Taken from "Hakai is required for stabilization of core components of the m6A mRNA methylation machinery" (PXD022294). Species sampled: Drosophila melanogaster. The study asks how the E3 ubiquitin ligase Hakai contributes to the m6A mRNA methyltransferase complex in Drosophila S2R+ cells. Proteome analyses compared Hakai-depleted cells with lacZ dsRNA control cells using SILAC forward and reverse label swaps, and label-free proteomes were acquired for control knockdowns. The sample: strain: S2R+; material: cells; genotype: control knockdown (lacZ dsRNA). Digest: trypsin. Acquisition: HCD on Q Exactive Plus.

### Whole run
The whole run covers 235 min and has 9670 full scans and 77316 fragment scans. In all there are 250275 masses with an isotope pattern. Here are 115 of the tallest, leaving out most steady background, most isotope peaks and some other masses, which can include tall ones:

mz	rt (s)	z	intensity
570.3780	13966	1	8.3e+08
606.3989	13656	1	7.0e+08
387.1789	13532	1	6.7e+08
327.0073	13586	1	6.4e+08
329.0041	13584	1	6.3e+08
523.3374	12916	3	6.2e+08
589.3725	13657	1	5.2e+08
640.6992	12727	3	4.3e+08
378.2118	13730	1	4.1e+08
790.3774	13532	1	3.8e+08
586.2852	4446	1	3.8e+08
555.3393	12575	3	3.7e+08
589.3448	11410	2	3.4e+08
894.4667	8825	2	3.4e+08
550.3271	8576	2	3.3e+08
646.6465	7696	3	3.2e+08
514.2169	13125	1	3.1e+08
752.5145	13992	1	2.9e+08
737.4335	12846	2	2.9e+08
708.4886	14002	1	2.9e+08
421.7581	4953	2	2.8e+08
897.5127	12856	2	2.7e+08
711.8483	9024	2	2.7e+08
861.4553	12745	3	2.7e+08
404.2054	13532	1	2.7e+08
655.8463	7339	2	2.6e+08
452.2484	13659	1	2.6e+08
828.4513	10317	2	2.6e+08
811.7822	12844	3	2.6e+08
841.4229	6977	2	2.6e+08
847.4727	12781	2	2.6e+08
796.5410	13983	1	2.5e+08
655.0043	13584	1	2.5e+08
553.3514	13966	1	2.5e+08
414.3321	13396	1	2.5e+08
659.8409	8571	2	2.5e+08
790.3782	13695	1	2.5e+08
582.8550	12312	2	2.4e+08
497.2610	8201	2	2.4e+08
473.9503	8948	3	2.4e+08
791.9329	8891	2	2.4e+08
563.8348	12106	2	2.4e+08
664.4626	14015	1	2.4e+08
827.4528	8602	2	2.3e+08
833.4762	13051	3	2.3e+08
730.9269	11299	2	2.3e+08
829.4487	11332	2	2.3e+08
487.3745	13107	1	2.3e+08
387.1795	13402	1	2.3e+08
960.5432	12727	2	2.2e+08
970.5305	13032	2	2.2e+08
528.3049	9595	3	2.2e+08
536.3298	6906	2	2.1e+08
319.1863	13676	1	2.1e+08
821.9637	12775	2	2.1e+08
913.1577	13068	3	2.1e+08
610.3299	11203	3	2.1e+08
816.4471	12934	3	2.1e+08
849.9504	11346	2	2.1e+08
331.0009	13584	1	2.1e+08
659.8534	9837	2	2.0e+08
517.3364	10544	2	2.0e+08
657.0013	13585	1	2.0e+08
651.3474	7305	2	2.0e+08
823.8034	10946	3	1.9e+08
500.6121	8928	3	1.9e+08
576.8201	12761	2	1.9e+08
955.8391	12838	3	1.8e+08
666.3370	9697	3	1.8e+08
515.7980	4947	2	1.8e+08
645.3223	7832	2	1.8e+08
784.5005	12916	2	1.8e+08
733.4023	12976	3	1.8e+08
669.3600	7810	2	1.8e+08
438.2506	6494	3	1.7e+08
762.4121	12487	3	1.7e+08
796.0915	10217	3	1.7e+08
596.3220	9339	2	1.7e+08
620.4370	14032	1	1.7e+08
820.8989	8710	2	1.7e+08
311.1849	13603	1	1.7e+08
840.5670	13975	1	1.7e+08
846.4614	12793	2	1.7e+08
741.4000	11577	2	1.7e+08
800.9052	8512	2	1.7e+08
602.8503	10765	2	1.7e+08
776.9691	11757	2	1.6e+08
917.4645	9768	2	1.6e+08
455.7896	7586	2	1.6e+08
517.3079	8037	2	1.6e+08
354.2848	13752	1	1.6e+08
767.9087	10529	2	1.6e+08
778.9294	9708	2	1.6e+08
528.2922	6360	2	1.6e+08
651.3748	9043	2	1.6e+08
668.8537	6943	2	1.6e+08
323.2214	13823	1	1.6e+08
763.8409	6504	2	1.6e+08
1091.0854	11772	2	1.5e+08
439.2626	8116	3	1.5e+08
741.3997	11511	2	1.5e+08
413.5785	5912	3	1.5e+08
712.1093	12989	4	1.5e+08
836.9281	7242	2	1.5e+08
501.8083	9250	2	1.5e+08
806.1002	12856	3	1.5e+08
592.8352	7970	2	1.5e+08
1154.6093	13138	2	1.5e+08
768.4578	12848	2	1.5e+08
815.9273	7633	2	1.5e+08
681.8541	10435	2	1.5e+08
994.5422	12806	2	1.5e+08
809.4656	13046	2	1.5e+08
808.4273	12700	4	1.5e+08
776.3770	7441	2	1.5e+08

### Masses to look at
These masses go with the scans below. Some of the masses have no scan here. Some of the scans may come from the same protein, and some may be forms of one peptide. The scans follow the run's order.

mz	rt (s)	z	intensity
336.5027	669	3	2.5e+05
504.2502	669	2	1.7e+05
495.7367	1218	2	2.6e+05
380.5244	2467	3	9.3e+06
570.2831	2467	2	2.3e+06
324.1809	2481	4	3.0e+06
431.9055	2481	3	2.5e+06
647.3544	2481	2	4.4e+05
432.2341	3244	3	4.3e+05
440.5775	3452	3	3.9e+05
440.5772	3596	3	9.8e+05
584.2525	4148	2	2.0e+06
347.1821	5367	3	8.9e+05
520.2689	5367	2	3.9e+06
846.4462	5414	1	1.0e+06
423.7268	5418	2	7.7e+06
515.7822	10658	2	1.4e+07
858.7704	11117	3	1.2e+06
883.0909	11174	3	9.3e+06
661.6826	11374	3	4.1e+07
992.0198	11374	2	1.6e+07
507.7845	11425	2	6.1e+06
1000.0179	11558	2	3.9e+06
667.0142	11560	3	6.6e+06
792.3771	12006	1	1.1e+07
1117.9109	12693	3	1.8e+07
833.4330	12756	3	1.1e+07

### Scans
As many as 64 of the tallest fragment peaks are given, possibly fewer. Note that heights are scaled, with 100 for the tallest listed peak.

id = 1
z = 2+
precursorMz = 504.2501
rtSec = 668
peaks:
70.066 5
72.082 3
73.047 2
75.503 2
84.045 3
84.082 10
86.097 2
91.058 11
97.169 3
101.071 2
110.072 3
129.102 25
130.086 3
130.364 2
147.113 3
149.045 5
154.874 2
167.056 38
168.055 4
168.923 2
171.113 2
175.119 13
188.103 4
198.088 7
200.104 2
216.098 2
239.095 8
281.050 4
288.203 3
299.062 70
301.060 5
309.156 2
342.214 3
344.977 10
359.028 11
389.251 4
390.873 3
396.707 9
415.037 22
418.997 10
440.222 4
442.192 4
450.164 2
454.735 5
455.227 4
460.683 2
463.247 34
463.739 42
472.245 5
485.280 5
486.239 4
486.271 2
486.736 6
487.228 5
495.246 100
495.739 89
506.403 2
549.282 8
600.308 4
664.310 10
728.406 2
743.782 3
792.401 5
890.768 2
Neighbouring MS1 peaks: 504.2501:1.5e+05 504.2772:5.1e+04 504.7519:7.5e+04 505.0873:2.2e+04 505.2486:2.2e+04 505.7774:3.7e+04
Top hit: QSKDNM[Oxidation]LR (99%)
From: Tripeptidyl-peptidase 2 (TppII, Q9V6K1)
Marked peaks: 84.045 Q-NH3 immonium, 84.082 K-NH3 immonium, 86.097 L/I immonium, 101.071 a1+, 175.119 y1+, 188.103 a2+, 198.088 b2-H2O+, 216.098 b2+, 288.203 y2+, 396.707 y6++, 440.222 y7++, 442.192 b4-NH3+, 485.280 y4-CH4SO+, 495.246 p-H2O++, 495.739 p-NH3++, 549.282 y4+, 600.308 y5-CH4SO+, 664.310 y5+, 728.406 y6-CH4SO+, 792.401 y6+

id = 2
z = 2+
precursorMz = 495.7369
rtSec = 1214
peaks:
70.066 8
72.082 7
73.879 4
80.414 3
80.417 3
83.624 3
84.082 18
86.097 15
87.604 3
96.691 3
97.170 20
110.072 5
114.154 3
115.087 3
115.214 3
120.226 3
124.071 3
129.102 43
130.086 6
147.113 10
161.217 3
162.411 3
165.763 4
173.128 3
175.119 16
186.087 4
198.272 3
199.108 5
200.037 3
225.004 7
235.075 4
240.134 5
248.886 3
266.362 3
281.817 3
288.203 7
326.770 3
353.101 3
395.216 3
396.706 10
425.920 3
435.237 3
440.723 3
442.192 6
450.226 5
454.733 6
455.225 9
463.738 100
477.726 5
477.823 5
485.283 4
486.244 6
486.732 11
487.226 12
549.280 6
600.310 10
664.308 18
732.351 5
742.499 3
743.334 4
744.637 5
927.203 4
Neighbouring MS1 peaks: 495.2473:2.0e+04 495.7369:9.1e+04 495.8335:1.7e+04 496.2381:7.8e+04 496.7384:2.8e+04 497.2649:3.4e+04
Compared with scan 1, this peptide measures about 17.03 Da lighter. The peaks in common include that scan's y1+, y2+, y4+, y5+ and y6++.
Top hit: [Gln->pyro-Glu]-QSKDNM[Oxidation]LR (99%)
From: Tripeptidyl-peptidase 2 (TppII, Q9V6K1)
Marked peaks: 84.082 K-NH3 immonium, 86.097 L/I immonium, 175.119 y1+, 288.203 y2+, 396.706 y6++, 435.237 y3+, 442.192 b4+, 463.738 p-CH4SO++, 485.283 y4-CH4SO+, 486.732 p-H2O++, 487.226 p-NH3++, 549.280 y4+, 600.310 y5-CH4SO+, 664.308 y5+

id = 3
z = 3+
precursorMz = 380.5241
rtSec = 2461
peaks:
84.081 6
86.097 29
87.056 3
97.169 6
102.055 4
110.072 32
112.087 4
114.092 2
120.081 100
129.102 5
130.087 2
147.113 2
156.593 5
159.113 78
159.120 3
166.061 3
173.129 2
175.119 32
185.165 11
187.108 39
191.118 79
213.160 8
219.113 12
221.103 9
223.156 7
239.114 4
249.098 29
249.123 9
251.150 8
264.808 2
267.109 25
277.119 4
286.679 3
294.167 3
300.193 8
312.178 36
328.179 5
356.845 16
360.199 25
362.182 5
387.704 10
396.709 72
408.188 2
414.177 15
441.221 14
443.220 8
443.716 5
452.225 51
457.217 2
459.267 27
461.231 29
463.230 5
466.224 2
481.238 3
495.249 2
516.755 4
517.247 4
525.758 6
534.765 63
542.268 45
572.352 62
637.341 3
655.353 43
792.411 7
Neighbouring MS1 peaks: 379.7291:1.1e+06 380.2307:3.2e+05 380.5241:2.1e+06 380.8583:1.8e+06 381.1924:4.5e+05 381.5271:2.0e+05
Top hit: AFEHLTEHR (99%)
From: Tripeptidyl-peptidase 2 (TppII, Q9V6K1)
Marked peaks: 86.097 L/I immonium, 102.055 E immonium, 110.072 H immonium, 112.087 R-NH3 immonium, 120.081 F immonium, 156.593 y2++, 175.119 y1+, 191.118 a2+, 219.113 b2+, 223.156 int HL-CO, 239.114 int EH-CO, 249.098 int EH-H2O, 249.123 int FE-CO, 251.150 int HL, 264.808 y6+++, 267.109 int EH, 277.119 int FE, 294.167 y2-H2O+, 312.178 y2+, 328.179 y5++, 356.845 y8+++, 387.704 y6-H2O++, 396.709 y6++, 414.177 int FEH, 441.221 y3+, 452.225 y7-H2O++, 461.231 y7++, 481.238 int EHLT, 525.758 y8-H2O++, 534.765 y8++, 542.268 y4+, 637.341 y5-H2O+, 655.353 y5+, 792.411 y6+

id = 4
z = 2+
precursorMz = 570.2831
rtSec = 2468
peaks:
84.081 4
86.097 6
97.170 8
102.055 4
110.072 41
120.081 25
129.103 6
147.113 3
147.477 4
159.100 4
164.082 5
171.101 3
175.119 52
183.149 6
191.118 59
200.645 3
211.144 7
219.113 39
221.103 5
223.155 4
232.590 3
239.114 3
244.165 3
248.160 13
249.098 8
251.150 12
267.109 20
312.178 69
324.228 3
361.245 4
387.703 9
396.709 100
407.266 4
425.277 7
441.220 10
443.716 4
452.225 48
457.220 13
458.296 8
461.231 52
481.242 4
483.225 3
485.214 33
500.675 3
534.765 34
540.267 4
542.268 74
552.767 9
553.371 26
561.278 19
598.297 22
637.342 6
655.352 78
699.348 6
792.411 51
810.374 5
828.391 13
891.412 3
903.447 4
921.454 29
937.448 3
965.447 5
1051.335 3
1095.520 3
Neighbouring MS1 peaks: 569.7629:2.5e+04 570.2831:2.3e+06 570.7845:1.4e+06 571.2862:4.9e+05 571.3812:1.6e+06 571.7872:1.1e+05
The same neutral mass as scan 3, in a different charge state and at about the same time. Recurring here: that scan's y2+, y3+, y4+, y5+, y6+, y6++, y7++ and y8++.
Top hit: AFEHLTEHR (99%)
From: Tripeptidyl-peptidase 2 (TppII, Q9V6K1)
Marked peaks: 86.097 L/I immonium, 102.055 E immonium, 110.072 H immonium, 120.081 F immonium, 175.119 y1+, 191.118 a2+, 219.113 b2+, 223.155 int HL-CO, 239.114 int EH-CO, 249.098 int EH-H2O, 251.150 int HL, 267.109 int EH, 312.178 y2+, 387.703 y6-H2O++, 396.709 y6++, 441.220 y3+, 452.225 y7-H2O++, 457.220 a4+, 461.231 y7++, 481.242 int EHLT, 483.225 b8++, 485.214 b4+, 534.765 y8++, 542.268 y4+, 561.278 p-H2O++, 598.297 b5+, 637.342 y5-H2O+, 655.352 y5+, 699.348 b6+, 792.411 y6+, 810.374 b7-H2O+, 828.391 b7+, 903.447 y7-H2O+, 921.454 y7+, 937.448 a8+, 965.447 b8+

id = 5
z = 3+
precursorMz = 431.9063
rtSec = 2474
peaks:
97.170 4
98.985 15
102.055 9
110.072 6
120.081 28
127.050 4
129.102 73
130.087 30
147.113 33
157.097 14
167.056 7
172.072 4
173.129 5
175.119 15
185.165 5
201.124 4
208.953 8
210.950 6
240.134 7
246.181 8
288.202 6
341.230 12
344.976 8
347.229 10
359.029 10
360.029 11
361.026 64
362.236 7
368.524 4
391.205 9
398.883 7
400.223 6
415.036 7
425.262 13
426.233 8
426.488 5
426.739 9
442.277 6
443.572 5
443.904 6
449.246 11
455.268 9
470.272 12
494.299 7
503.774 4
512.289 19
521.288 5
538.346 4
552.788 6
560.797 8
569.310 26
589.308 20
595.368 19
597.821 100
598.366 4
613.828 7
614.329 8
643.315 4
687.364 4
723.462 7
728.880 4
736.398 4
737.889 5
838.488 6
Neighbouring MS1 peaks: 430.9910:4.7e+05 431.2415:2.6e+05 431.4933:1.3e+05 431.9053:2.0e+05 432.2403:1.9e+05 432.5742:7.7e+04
Top hit: VGNNADKGIHLR (99%)
From: Tripeptidyl-peptidase 2 (TppII, Q9V6K1)
Marked peaks: 110.072 H immonium, 129.102 a2+, 157.097 b2+, 172.072 int GN, 175.119 y1+, 288.202 y2+, 362.236 y6++, 398.883 y11+++, 425.262 y3+, 426.233 p-NH3+++, 455.268 y8++, 503.774 y9-NH3++, 512.289 y9++, 538.346 y4+, 560.797 y10-NH3++, 569.310 y10++, 589.308 y11-NH3++, 595.368 y5+, 597.821 y11++, 723.462 y6+, 838.488 y7+

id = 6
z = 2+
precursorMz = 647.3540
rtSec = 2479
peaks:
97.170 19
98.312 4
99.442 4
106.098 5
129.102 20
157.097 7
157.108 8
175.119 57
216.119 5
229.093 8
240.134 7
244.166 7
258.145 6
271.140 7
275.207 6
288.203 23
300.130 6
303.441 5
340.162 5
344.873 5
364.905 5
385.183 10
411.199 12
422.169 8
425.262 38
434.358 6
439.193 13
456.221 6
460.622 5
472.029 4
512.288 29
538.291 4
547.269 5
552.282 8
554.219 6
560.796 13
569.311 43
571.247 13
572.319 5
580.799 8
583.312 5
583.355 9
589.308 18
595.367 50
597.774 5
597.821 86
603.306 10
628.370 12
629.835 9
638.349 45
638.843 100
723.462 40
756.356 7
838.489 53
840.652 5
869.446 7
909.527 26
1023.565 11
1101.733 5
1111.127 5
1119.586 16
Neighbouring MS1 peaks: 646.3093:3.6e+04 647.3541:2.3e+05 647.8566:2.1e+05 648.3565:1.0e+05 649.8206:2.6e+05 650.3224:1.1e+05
The same neutral mass as scan 5, at another charge and at about the same time. The peaks in common include scan 5's y2+, y3+, y5+, y6+, y7+, y9++, y10++ and y11++.
Top hit: VGNNADKGIHLR (99%)
From: Tripeptidyl-peptidase 2 (TppII, Q9V6K1)
Marked peaks: 129.102 a2+, 157.097 b2+, 157.108 y1-H2O+, 175.119 y1+, 229.093 int NN, 271.140 b3+, 288.203 y2+, 300.130 int NNA, 385.183 b4+, 425.262 y3+, 439.193 b5-NH3+, 456.221 b5+, 512.288 y9++, 554.219 b6-NH3+, 560.796 y10-NH3++, 569.311 y10++, 571.247 b6+, 589.308 y11-NH3++, 595.367 y5+, 597.821 y11++, 638.349 p-H2O++, 638.843 p-NH3++, 723.462 y6+, 756.356 b8+, 838.489 y7+, 869.446 b9+, 909.527 y8+, 1023.565 y9+, 1119.586 b11+

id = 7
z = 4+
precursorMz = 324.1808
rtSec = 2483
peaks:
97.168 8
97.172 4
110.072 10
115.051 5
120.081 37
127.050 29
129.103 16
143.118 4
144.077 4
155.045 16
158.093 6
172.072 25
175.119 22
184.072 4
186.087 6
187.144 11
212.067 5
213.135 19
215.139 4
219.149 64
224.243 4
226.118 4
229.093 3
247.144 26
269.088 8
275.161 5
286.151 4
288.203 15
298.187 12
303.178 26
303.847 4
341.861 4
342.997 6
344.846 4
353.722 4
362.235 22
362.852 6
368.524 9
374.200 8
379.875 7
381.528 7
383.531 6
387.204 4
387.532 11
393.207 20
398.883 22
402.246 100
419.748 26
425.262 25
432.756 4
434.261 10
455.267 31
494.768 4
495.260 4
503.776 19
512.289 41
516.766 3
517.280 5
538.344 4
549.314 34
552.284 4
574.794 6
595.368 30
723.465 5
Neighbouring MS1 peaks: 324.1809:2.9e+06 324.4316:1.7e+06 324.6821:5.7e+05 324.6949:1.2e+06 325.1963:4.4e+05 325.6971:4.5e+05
Same neutral mass as scan 6, at another charge and at about the same time. The peaks in common include that scan's y1+, y2+, y3+, y5+, y6+ and y9++.
Top hit: VGNNADKGIHLR (99%)
From: Tripeptidyl-peptidase 2 (TppII, Q9V6K1)
Marked peaks: 110.072 H immonium, 129.103 a2+, 158.093 y1-NH3+, 175.119 y1+, 213.135 y3++, 288.203 y2+, 298.187 y5++, 303.847 y8+++, 341.861 y9+++, 353.722 y6-NH3++, 362.235 y6++, 379.875 y10+++, 398.883 y11+++, 419.748 y7++, 425.262 y3+, 455.267 y8++, 503.776 y9-NH3++, 512.289 y9++, 538.344 y4+, 595.368 y5+, 723.465 y6+

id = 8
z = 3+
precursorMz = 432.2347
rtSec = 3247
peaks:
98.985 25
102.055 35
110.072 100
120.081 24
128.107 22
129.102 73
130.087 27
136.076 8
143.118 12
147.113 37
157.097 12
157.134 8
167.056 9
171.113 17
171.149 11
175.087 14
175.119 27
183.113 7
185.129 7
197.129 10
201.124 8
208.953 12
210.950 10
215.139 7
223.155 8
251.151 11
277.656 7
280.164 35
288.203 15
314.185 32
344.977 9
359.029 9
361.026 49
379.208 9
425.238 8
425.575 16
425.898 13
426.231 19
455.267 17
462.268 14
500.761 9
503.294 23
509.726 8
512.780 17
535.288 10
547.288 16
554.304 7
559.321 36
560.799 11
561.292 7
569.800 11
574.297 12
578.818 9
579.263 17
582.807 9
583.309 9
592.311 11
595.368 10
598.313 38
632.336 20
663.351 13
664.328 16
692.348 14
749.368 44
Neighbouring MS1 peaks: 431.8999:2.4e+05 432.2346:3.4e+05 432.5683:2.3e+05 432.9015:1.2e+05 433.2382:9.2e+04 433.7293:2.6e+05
Relative to scan 5, this peptide measures about 0.99 Da heavier. The peaks in common include scan 5's b2+, y1+, y2+, y5+ and y8++. Moved by the same mass, divided by the ion's charge: scan 5's y9++ to 512.780, y10++ to 569.800, y11++ to 598.313.
Top hit: VGNN[Deamidated]ADKGIHLR (95%)
From: Tripeptidyl-peptidase 2 (TppII, Q9V6K1)
Marked peaks: 110.072 H immonium, 129.102 a2+, 157.097 b2+, 175.119 y1+, 288.203 y2+, 426.231 p-H2O+++, 455.267 y8++, 512.780 y9++, 561.292 y10-NH3++, 569.800 y10++, 595.368 y5+, 598.313 y11++

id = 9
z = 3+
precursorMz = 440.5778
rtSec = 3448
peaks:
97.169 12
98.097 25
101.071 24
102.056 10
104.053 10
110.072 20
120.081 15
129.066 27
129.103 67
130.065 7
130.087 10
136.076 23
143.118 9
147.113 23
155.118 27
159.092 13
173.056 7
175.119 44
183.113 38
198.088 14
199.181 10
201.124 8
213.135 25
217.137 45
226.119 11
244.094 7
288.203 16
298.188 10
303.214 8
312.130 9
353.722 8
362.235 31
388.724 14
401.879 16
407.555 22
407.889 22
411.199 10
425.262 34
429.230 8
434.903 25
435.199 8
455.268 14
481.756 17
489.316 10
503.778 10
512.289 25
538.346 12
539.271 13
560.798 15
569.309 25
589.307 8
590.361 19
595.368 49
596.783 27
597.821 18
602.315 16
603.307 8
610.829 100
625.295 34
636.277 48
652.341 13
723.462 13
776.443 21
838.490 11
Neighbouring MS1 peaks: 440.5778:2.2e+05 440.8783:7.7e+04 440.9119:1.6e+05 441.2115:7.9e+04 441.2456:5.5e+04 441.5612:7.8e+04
Relative to scan 5, the neutral mass is about 26.01 Da heavier. Recurring here: that scan's y5+, y6+, y6++, y7+, y8++, y9++, y10++ and y11++. Moved by the same mass: that scan's b2+ to 183.113.
Top hit: [Delta:H(2)C(2)]-VGNNADKGIHLR (80%)
From: Tripeptidyl-peptidase 2 (TppII, Q9V6K1), if the peptide is right
Marked peaks: 98.097 a1+, 110.072 H immonium, 155.118 a2+, 175.119 y1+, 183.113 b2+, 213.135 y3++, 288.203 y2+, 298.188 y5++, 353.722 y6-NH3++, 362.235 y6++, 411.199 b4+, 425.262 y3+, 434.903 p-NH3+++, 455.268 y8++, 503.778 y9-NH3++, 512.289 y9++, 538.346 y4+, 560.798 y10-NH3++, 569.309 y10++, 589.307 y11-NH3++, 595.368 y5+, 597.821 y11++, 723.462 y6+, 838.490 y7+

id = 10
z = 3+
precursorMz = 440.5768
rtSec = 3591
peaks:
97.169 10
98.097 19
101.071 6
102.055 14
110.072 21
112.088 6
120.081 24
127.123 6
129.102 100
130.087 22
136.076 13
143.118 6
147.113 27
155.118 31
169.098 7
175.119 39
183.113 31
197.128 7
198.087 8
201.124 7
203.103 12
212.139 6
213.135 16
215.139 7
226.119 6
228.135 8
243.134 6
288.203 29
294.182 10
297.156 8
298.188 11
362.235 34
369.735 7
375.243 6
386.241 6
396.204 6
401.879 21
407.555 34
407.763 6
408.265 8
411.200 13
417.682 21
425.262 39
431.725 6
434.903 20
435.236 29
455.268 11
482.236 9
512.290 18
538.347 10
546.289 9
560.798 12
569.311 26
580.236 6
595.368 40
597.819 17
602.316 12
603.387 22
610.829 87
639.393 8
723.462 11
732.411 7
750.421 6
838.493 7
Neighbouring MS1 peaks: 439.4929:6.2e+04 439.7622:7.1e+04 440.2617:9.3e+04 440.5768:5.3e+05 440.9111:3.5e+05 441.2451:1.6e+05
Against scan 5, this peptide measures about 26.01 Da heavier. Recurring here: scan 5's y5+, y6+, y6++, y7+, y8++, y9++, y10++ and y11++. Shifted by that mass: scan 5's b2+ to 183.113.
Top hit: [Delta:H(2)C(2)]-VGNNADKGIHLR (85%)
From: Tripeptidyl-peptidase 2 (TppII, Q9V6K1)
Marked peaks: 98.097 a1+, 110.072 H immonium, 112.088 R-NH3 immonium, 155.118 a2+, 175.119 y1+, 183.113 b2+, 213.135 y3++, 288.203 y2+, 297.156 b3+, 298.188 y5++, 362.235 y6++, 411.200 b4+, 425.262 y3+, 434.903 p-NH3+++, 435.236 p-NH3+++ isotope, 455.268 y8++, 482.236 b5+, 512.290 y9++, 538.347 y4+, 560.798 y10-NH3++, 569.311 y10++, 580.236 b6-NH3+, 595.368 y5+, 597.819 y11++, 723.462 y6+, 838.493 y7+

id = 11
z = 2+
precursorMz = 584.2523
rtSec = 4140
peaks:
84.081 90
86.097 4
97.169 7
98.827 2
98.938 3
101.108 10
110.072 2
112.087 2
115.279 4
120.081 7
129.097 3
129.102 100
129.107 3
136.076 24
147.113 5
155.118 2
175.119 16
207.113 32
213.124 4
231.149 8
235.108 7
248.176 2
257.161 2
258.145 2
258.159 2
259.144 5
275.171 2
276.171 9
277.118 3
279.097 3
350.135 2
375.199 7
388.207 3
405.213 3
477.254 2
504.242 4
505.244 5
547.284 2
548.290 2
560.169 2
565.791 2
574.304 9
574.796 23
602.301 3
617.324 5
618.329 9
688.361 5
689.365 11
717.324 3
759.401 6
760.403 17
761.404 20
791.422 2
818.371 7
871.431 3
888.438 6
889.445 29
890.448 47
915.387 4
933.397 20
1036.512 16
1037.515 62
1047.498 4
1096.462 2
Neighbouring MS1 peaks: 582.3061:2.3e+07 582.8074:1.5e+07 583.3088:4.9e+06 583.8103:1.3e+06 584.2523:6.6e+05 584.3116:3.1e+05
Top hit: AYDTDC[Nethylmaleimide]VQK (99%)
From: Tripeptidyl-peptidase 2 (TppII, Q9V6K1)
Marked peaks: 84.081 K-NH3 immonium, 101.108 K immonium, 129.102 y1-H2O+, 136.076 Y immonium, 147.113 y1+, 207.113 a2+, 235.108 b2+, 257.161 y2-H2O+, 258.145 y2-NH3+, 275.171 y2+, 350.135 b3+, 602.301 y4+, 717.324 y5+, 818.371 y6+, 915.387 y7-H2O+, 933.397 y7+, 1096.462 y8+

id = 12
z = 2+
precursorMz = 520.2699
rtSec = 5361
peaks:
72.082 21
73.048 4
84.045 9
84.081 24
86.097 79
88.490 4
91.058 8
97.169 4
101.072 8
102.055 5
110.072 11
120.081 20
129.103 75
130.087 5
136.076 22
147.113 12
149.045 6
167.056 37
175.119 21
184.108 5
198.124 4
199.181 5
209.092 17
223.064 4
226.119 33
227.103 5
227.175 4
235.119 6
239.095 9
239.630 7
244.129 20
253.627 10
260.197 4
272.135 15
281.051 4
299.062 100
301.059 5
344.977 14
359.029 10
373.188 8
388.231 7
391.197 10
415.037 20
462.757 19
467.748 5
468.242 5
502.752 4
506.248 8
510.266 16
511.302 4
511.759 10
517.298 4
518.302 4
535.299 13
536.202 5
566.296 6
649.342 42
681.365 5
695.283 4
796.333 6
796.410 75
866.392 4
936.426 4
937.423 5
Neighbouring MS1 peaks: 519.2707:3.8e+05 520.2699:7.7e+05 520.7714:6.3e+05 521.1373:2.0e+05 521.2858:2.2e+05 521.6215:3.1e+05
Top hit: DKFNFNVR (99%)
From: Tripeptidyl-peptidase 2 (TppII, Q9V6K1)
Marked peaks: 72.082 V immonium, 84.081 K-NH3 immonium, 120.081 F immonium, 175.119 y1+, 226.119 b2-H2O+, 227.103 b2-NH3+, 244.129 b2+, 373.188 b3-H2O+, 388.231 y3+, 391.197 b3+, 462.757 y7++, 511.759 p-NH3++, 535.299 y4+, 649.342 y5+, 796.410 y6+

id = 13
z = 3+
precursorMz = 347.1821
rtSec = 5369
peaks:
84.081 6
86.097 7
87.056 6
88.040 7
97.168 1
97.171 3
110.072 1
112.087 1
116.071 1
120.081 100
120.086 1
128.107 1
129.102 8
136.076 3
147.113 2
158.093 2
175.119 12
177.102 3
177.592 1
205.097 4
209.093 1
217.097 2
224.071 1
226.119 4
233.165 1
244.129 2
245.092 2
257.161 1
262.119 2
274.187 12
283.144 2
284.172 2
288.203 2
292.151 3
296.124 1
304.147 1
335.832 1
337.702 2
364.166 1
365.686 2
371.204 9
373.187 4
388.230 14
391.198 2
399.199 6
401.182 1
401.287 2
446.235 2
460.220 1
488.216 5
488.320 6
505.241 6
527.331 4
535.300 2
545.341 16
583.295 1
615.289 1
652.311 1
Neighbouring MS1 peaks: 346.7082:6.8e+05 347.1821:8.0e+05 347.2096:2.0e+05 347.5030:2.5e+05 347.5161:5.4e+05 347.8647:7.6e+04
The same neutral mass as scan 12, in a different charge state and at about the same time. Recurring here: scan 12's b2+, b3+, y1+, y3+ and y4+.
Top hit: DKFNFNVR (99%)
From: Tripeptidyl-peptidase 2 (TppII, Q9V6K1)
Marked peaks: 84.081 K-NH3 immonium, 87.056 N immonium, 88.040 a1+, 112.087 R-NH3 immonium, 120.081 F immonium, 158.093 y1-NH3+, 175.119 y1+, 226.119 b2-H2O+, 244.129 b2+, 257.161 y2-NH3+, 262.119 int FN, 274.187 y2+, 371.204 y3-NH3+, 373.187 b3-H2O+, 388.230 y3+, 391.198 b3+, 488.216 b4-NH3+, 505.241 b4+, 535.300 y4+, 652.311 b5+

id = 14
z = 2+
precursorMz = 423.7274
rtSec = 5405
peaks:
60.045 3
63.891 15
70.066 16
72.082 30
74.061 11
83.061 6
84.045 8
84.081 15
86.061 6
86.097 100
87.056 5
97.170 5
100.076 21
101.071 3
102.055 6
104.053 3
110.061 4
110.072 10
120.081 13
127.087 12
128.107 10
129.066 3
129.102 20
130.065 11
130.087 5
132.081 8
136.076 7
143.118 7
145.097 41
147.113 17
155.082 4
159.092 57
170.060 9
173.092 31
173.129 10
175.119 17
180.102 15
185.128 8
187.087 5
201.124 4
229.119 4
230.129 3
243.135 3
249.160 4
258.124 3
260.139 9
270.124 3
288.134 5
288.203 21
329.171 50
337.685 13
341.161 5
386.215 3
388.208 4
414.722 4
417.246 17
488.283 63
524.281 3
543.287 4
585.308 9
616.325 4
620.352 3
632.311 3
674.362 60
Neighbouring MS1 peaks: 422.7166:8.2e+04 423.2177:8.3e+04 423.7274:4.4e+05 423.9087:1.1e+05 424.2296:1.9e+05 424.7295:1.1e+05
Top hit: ATWAELR (99%)
From: Tripeptidyl-peptidase 2 (TppII, Q9V6K1)
Marked peaks: 74.061 T immonium, 84.045 E-H2O immonium, 86.097 L/I immonium, 102.055 E immonium, 145.097 a2+, 155.082 b2-H2O+, 159.092 W immonium, 173.092 b2+, 175.119 y1+, 230.129 int WA-CO, 243.135 int EL, 258.124 int WA, 260.139 int TW-CO, 270.124 int TW-H2O, 288.134 int TW, 288.203 y2+, 329.171 y5-NH3++, 337.685 y5++, 341.161 b3-H2O+, 388.208 y6++, 414.722 p-H2O++, 417.246 y3+, 488.283 y4+, 674.362 y5+

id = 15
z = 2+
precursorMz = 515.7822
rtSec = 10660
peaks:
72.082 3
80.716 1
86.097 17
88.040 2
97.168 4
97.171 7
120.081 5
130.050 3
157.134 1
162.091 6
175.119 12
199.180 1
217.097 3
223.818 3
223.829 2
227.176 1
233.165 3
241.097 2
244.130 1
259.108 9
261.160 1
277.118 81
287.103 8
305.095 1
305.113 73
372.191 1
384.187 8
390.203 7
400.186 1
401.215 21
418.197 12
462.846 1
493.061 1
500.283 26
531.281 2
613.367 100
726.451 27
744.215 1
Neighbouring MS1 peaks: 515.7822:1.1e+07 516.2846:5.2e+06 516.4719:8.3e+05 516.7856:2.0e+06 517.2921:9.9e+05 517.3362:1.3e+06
Top hit: [Acetyl]-DFILVPER (70%)
From: Tripeptidyl-peptidase 2 (TppII, Q9V6K1), if the peptide is right
Marked peaks: 72.082 V immonium, 86.097 L/I immonium, 88.040 D immonium, 120.081 F immonium, 130.050 a1+, 175.119 y1+, 199.180 int IL-CO, 227.176 int IL, 233.165 int FI-CO, 261.160 int FI, 277.118 a2+, 287.103 b2-H2O+, 305.113 b2+, 384.187 y3-NH3+, 390.203 a3+, 400.186 b3-H2O+, 401.215 y3+, 418.197 b3+, 500.283 y4+, 531.281 b4+, 613.367 y5+, 726.451 y6+

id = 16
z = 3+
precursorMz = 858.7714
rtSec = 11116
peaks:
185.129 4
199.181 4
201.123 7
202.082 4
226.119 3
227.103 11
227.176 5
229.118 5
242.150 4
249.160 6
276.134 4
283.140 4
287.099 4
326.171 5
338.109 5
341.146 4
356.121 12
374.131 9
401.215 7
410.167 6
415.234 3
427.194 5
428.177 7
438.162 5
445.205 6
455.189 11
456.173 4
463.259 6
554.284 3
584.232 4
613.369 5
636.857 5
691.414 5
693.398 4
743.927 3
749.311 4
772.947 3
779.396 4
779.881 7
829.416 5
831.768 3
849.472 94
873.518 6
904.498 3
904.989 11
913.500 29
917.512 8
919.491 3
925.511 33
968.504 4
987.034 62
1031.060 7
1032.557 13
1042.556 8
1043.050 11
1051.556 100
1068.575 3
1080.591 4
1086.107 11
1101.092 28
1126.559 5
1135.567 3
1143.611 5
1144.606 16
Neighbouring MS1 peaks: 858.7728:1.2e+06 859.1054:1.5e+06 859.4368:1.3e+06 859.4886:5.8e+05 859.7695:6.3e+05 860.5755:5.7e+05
Top hit: GDNSVEFQPNTIQRDFILVPER (99%)
From: Tripeptidyl-peptidase 2 (TppII, Q9V6K1)
Marked peaks: 199.181 int IL-CO, 201.123 int VE-CO, 202.082 int NS, 226.119 int QP, 227.103 int PE, 227.176 int IL, 229.118 int VE, 242.150 int IQ, 276.134 int FQ, 287.099 b3+, 326.171 int VPE, 356.121 b4-H2O+, 374.131 b4+, 401.215 y3+, 455.189 b5-H2O+, 456.173 b5-NH3+, 584.232 b6-H2O+, 613.369 y5+, 636.857 y10++, 693.398 y11++, 743.927 y12++, 749.311 b7+, 849.472 y14++, 873.518 y7+, 904.498 y15-H2O++, 904.989 y15-NH3++, 913.500 y15++, 987.034 y16++, 1042.556 y17-H2O++, 1043.050 y17-NH3++, 1051.556 y17++, 1101.092 y18++, 1144.606 y19++

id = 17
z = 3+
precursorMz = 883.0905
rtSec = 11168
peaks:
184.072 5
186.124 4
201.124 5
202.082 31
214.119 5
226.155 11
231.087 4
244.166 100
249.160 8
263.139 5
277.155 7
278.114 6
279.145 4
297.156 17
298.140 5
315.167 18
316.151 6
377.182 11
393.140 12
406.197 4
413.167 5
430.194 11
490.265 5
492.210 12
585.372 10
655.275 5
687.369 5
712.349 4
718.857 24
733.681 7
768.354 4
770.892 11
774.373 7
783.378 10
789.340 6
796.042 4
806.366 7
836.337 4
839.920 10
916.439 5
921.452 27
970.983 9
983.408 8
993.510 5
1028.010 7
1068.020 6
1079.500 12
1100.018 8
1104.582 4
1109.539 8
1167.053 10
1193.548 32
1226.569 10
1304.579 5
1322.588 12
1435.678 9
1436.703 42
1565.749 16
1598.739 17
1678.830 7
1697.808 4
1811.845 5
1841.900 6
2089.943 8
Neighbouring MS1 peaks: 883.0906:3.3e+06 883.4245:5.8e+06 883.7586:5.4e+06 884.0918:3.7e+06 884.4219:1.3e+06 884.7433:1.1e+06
Top hit: NSIDYNVYIEPIFYNDKEADPK (99%)
From: Tripeptidyl-peptidase 2 (TppII, Q9V6K1)
Marked peaks: 184.072 b2-H2O+, 186.124 int NV-CO, 201.124 int SI, 202.082 b2+, 214.119 int NV, 226.155 y2-H2O+, 244.166 y2+, 249.160 int YI-CO, 263.139 int VY, 277.155 int YI, 278.114 int YN, 297.156 b3-H2O+, 298.140 b3-NH3+, 315.167 b3+, 316.151 int SID, 377.182 int YNV, 393.140 int DYN, 406.197 int YIE, 413.167 b4-NH3+, 430.194 b4+, 490.265 int NVYI, 492.210 int DYNV, 687.369 y6+, 718.857 y12++, 774.373 y13-H2O++, 783.378 y13++, 789.340 b7-NH3+, 806.366 b7+, 839.920 y14++, 916.439 y8+, 921.452 y15++, 970.983 y16++, 1028.010 y17++, 1079.500 y9+, 1167.053 y19++, 1193.548 b10-H2O+, 1226.569 y10+, 1436.703 y12+, 1565.749 y13+, 1678.830 y14+, 1841.900 y15+

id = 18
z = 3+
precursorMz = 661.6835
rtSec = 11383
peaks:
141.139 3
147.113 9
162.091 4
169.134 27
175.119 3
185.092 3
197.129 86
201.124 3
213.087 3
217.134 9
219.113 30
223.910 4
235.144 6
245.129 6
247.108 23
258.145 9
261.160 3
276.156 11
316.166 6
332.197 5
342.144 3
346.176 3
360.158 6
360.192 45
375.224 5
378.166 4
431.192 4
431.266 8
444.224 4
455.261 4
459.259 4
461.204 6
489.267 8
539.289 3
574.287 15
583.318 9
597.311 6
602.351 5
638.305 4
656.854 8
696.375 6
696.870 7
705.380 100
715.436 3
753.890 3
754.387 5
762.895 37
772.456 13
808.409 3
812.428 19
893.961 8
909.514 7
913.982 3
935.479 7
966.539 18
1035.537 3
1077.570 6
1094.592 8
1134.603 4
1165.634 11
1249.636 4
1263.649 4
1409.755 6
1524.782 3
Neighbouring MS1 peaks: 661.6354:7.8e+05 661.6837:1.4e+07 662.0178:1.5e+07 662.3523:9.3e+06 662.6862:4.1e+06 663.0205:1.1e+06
Top hit: [Delta:H(2)C(2)]-LGYVDPFAQGHGLLNVEK (75%)
From: Tripeptidyl-peptidase 2 (TppII, Q9V6K1), if the peptide is right
Marked peaks: 147.113 y1+, 169.134 a2+, 185.092 int DP-CO, 197.129 b2+, 213.087 int DP, 217.134 int PF-CO, 219.113 int FA, 245.129 int PF, 258.145 y2-H2O+, 276.156 y2+, 316.166 int PFA, 332.197 a3+, 360.158 int DPF, 360.192 b3+, 375.224 y3+, 378.166 int YVD, 431.192 int DPFA, 431.266 a4+, 444.224 int PFAQ, 455.261 y8++, 459.259 b4+, 489.267 y4+, 539.289 y10-NH3++, 574.287 b5+, 583.318 y11++, 602.351 y5+, 638.305 int PFAQGH, 656.854 y12++, 696.375 y13-H2O++, 696.870 y13-NH3++, 705.380 y13++, 715.436 y6+, 753.890 y14-H2O++, 754.387 y14-NH3++, 762.895 y14++, 772.456 y7+, 812.428 y15++, 893.961 y16++, 909.514 y8+, 966.539 y9+, 1077.570 y10-NH3+, 1094.592 y10+, 1165.634 y11+, 1409.755 y13+, 1524.782 y14+

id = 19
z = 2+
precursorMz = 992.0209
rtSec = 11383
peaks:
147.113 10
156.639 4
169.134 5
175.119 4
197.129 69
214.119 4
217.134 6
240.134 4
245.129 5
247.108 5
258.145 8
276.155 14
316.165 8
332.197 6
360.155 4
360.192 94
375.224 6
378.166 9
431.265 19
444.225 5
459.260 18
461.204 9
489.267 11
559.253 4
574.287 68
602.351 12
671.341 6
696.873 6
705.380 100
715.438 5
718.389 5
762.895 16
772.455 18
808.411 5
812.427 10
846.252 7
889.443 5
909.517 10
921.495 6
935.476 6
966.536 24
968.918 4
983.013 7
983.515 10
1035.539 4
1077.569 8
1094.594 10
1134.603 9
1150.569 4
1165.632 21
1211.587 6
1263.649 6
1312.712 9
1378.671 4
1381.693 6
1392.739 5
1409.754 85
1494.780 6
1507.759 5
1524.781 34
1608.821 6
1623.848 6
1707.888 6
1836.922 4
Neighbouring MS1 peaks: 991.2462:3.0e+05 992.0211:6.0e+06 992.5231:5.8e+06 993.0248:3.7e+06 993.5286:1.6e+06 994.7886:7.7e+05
Top hit: [Delta:H(2)C(2)]-LGYVDPFAQGHGLLNVEK (85%)
From: Tripeptidyl-peptidase 2 (TppII, Q9V6K1)
Marked peaks: 147.113 y1+, 169.134 a2+, 197.129 b2+, 214.119 int NV, 217.134 int PF-CO, 245.129 int PF, 258.145 y2-H2O+, 276.155 y2+, 316.165 int PFA, 332.197 a3+, 360.155 int DPF, 360.192 b3+, 375.224 y3+, 378.166 int YVD, 431.265 a4+, 444.225 int PFAQ, 459.260 b4+, 489.267 y4+, 574.287 b5+, 602.351 y5+, 671.341 b6+, 696.873 y13-NH3++, 705.380 y13++, 715.438 y6+, 762.895 y14++, 772.455 y7+, 812.427 y15++, 889.443 b8+, 909.517 y8+, 966.536 y9+, 983.013 p-H2O++, 983.515 p-NH3++, 1077.569 y10-NH3+, 1094.594 y10+, 1165.632 y11+, 1211.587 b11+, 1312.712 y12+, 1381.693 b13+, 1392.739 y13-NH3+, 1409.754 y13+, 1494.780 b14+, 1507.759 y14-NH3+, 1524.781 y14+, 1608.821 b15+, 1623.848 y15+, 1707.888 b16+, 1836.922 b17+

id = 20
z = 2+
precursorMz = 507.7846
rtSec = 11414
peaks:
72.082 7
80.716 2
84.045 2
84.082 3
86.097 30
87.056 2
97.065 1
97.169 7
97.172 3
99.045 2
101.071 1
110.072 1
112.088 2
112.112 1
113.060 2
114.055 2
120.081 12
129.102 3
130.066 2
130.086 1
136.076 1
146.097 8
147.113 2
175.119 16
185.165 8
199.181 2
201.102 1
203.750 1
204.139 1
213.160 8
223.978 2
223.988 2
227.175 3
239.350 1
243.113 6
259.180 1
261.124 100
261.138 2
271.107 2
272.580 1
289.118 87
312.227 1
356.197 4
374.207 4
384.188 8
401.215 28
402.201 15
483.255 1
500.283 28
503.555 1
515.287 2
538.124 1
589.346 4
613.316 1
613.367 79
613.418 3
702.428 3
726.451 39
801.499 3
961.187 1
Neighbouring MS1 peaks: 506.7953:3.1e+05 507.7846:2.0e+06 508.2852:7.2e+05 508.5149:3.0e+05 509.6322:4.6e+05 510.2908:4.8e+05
Top hit: [Delta:H(2)C(2)]-DFILVPER (70%)
From: Tripeptidyl-peptidase 2 (TppII, Q9V6K1), if the peptide is right
Marked peaks: 72.082 V immonium, 84.045 E-H2O immonium, 86.097 L/I immonium, 112.088 R-NH3 immonium, 114.055 a1+, 120.081 F immonium, 175.119 y1+, 185.165 int LV-CO, 199.181 int IL-CO, 213.160 int LV, 227.175 int IL, 261.124 a2+, 271.107 b2-H2O+, 289.118 b2+, 374.207 a3+, 384.188 b3-H2O+, 401.215 y3+, 402.201 b3+, 483.255 y4-NH3+, 500.283 y4+, 515.287 b4+, 613.367 y5+, 726.451 y6+

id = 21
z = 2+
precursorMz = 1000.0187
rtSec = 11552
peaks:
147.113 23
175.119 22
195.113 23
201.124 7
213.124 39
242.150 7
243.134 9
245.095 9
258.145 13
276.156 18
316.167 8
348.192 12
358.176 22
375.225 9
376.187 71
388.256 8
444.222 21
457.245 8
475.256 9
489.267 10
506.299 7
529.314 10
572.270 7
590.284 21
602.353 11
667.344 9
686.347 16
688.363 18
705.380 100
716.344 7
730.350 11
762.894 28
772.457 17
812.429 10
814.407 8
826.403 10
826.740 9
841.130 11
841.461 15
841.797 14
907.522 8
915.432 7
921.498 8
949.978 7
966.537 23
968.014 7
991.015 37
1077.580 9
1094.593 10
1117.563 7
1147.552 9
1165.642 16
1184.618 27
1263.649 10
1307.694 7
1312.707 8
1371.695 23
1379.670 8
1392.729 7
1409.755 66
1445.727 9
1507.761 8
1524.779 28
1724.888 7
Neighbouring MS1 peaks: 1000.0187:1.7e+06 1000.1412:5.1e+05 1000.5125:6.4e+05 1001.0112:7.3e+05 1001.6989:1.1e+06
Against scan 19, this peptide measures about 16.00 Da heavier. Shared peaks include that scan's y10+, y11+, y12+, y13+, y13++, y14+, y14++ and y15++. Shifted by that mass: that scan's b2+ to 213.124, b3+ to 376.187, b4+ to 475.256, b5+ to 590.284.
Top hit: [Acetyl]-LGYVDPFAQGHGLLNVEK (80%)
From: Tripeptidyl-peptidase 2 (TppII, Q9V6K1), if the peptide is right
Marked peaks: 147.113 y1+, 195.113 b2-H2O+, 213.124 b2+, 258.145 y2-H2O+, 276.156 y2+, 316.167 int PFA, 348.192 a3+, 358.176 b3-H2O+, 375.225 y3+, 376.187 b3+, 444.222 int PFAQ, 457.245 b4-H2O+, 475.256 b4+, 489.267 y4+, 572.270 b5-H2O+, 590.284 b5+, 602.353 y5+, 705.380 y13++, 762.894 y14++, 772.457 y7+, 812.429 y15++, 966.537 y9+, 991.015 p-H2O++, 1094.593 y10+, 1165.642 y11+, 1312.707 y12+, 1379.670 b13-H2O+, 1392.729 y13-NH3+, 1409.755 y13+, 1507.761 y14-NH3+, 1524.779 y14+

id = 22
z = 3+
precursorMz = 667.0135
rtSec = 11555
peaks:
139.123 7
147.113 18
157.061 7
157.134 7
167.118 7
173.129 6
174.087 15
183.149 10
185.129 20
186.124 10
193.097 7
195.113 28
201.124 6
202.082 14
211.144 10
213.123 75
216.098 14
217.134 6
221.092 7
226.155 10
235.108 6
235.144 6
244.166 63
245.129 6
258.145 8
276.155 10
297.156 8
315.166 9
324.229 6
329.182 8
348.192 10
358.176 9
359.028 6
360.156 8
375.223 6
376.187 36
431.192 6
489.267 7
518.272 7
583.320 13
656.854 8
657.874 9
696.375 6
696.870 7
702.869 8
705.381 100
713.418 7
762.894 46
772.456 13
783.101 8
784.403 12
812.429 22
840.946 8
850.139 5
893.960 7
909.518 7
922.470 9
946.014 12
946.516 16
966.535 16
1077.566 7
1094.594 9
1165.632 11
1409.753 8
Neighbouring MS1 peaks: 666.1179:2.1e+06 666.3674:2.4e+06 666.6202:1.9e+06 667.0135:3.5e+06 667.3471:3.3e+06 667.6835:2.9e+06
Against scan 19, the neutral mass is about 15.99 Da heavier. The peaks in common include that scan's y8+, y9+, y10+, y11+, y13+, y13++, y14++ and y15++. Shifted by that mass: that scan's b2+ to 213.123, b3+ to 376.187.
Top hit: [Acetyl]-LGYVDPFAQGHGLLNVEK (85%)
From: Tripeptidyl-peptidase 2 (TppII, Q9V6K1)
Marked peaks: 147.113 y1+, 185.129 a2+, 193.097 int GY-CO, 195.113 b2-H2O+, 213.123 b2+, 217.134 int PF-CO, 221.092 int GY, 245.129 int PF, 258.145 y2-H2O+, 276.155 y2+, 348.192 a3+, 358.176 b3-H2O+, 360.156 int DPF, 375.223 y3+, 376.187 b3+, 431.192 int DPFA, 489.267 y4+, 583.320 y11++, 656.854 y12++, 696.375 y13-H2O++, 696.870 y13-NH3++, 705.381 y13++, 762.894 y14++, 772.456 y7+, 812.429 y15++, 893.960 y16++, 909.518 y8+, 922.470 y17++, 966.535 y9+, 1077.566 y10-NH3+, 1094.594 y10+, 1165.632 y11+, 1409.753 y13+

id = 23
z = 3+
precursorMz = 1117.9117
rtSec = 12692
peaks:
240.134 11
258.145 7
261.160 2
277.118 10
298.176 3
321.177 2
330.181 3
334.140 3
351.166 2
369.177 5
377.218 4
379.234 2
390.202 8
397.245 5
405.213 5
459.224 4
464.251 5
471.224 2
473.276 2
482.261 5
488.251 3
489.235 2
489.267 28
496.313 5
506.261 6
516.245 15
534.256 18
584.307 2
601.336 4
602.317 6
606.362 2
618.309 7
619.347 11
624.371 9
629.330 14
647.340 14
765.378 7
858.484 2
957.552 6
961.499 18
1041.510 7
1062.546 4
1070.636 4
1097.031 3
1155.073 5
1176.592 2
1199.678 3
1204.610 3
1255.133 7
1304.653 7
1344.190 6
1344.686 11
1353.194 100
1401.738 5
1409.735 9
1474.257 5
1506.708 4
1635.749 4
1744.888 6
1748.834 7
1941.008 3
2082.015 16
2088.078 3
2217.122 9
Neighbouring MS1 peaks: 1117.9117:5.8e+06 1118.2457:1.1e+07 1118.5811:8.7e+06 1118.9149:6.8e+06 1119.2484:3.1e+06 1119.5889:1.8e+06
Top hit: GSLFEIPVTVVQPHVLESDQNTPVFEPASSK (99%)
From: Tripeptidyl-peptidase 2 (TppII, Q9V6K1)
Marked peaks: 240.134 b3-H2O+, 258.145 b3+, 261.160 int LF, 277.118 int FE, 298.176 int PVT, 321.177 y3+, 377.218 a4+, 390.202 int LFE, 397.245 int PVTV, 405.213 b4+, 489.267 y5+, 496.313 int PVTVV, 506.261 a5+, 516.245 b5-H2O+, 534.256 b5+, 618.309 y6+, 619.347 a6+, 624.371 int PVTVVQ, 629.330 b6-H2O+, 647.340 b6+, 765.378 y7+, 961.499 y9+, 1041.510 y19++, 1062.546 y10+, 1097.031 y20-NH3++, 1155.073 y21++, 1176.592 y11+, 1204.610 y22++, 1255.133 y23++, 1304.653 y12+, 1344.190 y25-H2O++, 1344.686 y25-NH3++, 1353.194 y25++, 1409.735 y26++, 1474.257 y27++, 1506.708 y14+, 1635.749 y15+, 1748.834 y16+, 2082.015 y19+

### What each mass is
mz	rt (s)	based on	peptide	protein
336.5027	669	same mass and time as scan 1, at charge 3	QSKDNM[Oxidation]LR	TppII
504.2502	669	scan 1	QSKDNM[Oxidation]LR	TppII
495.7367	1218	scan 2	[Gln->pyro-Glu]-QSKDNM[Oxidation]LR	TppII
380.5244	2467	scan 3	AFEHLTEHR	TppII
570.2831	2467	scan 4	AFEHLTEHR	TppII
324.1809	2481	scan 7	VGNNADKGIHLR	TppII
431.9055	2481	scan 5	VGNNADKGIHLR	TppII
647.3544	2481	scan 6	VGNNADKGIHLR	TppII
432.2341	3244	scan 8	VGNN[Deamidated]ADKGIHLR	TppII
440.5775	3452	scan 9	[Delta:H(2)C(2)]-VGNNADKGIHLR (uncertain)	TppII, if the peptide is right
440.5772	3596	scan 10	[Delta:H(2)C(2)]-VGNNADKGIHLR	TppII
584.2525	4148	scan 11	AYDTDC[Nethylmaleimide]VQK	TppII
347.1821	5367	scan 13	DKFNFNVR	TppII
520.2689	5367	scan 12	DKFNFNVR	TppII
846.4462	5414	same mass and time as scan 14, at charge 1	ATWAELR	TppII
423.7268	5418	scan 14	ATWAELR	TppII
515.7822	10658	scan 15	[Acetyl]-DFILVPER (uncertain)	TppII, if the peptide is right
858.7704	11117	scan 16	GDNSVEFQPNTIQRDFILVPER	TppII
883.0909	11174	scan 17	NSIDYNVYIEPIFYNDKEADPK	TppII
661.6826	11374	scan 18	[Delta:H(2)C(2)]-LGYVDPFAQGHGLLNVEK (uncertain)	TppII, if the peptide is right
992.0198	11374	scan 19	[Delta:H(2)C(2)]-LGYVDPFAQGHGLLNVEK	TppII
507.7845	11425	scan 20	[Delta:H(2)C(2)]-DFILVPER (uncertain)	TppII, if the peptide is right
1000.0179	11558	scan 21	[Acetyl]-LGYVDPFAQGHGLLNVEK (uncertain)	TppII, if the peptide is right
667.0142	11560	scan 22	[Acetyl]-LGYVDPFAQGHGLLNVEK	TppII
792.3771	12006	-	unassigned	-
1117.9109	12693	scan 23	GSLFEIPVTVVQPHVLESDQNTPVFEPASSK	TppII
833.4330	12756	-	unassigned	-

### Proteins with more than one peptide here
- Scans 1, 2, 3, 4, 5, 6, 7, 8, 10, 11, 12, 13, 14, 16, 17, 19, 22 and 23: 10 peptides of Tripeptidyl-peptidase 2 (TppII, Q9V6K1). These scans cover residues 589-623, 628-639, 645-674 and 719-787 of its 1441 residues. Scans 9, 15, 18, 20 and 21 may belong here too.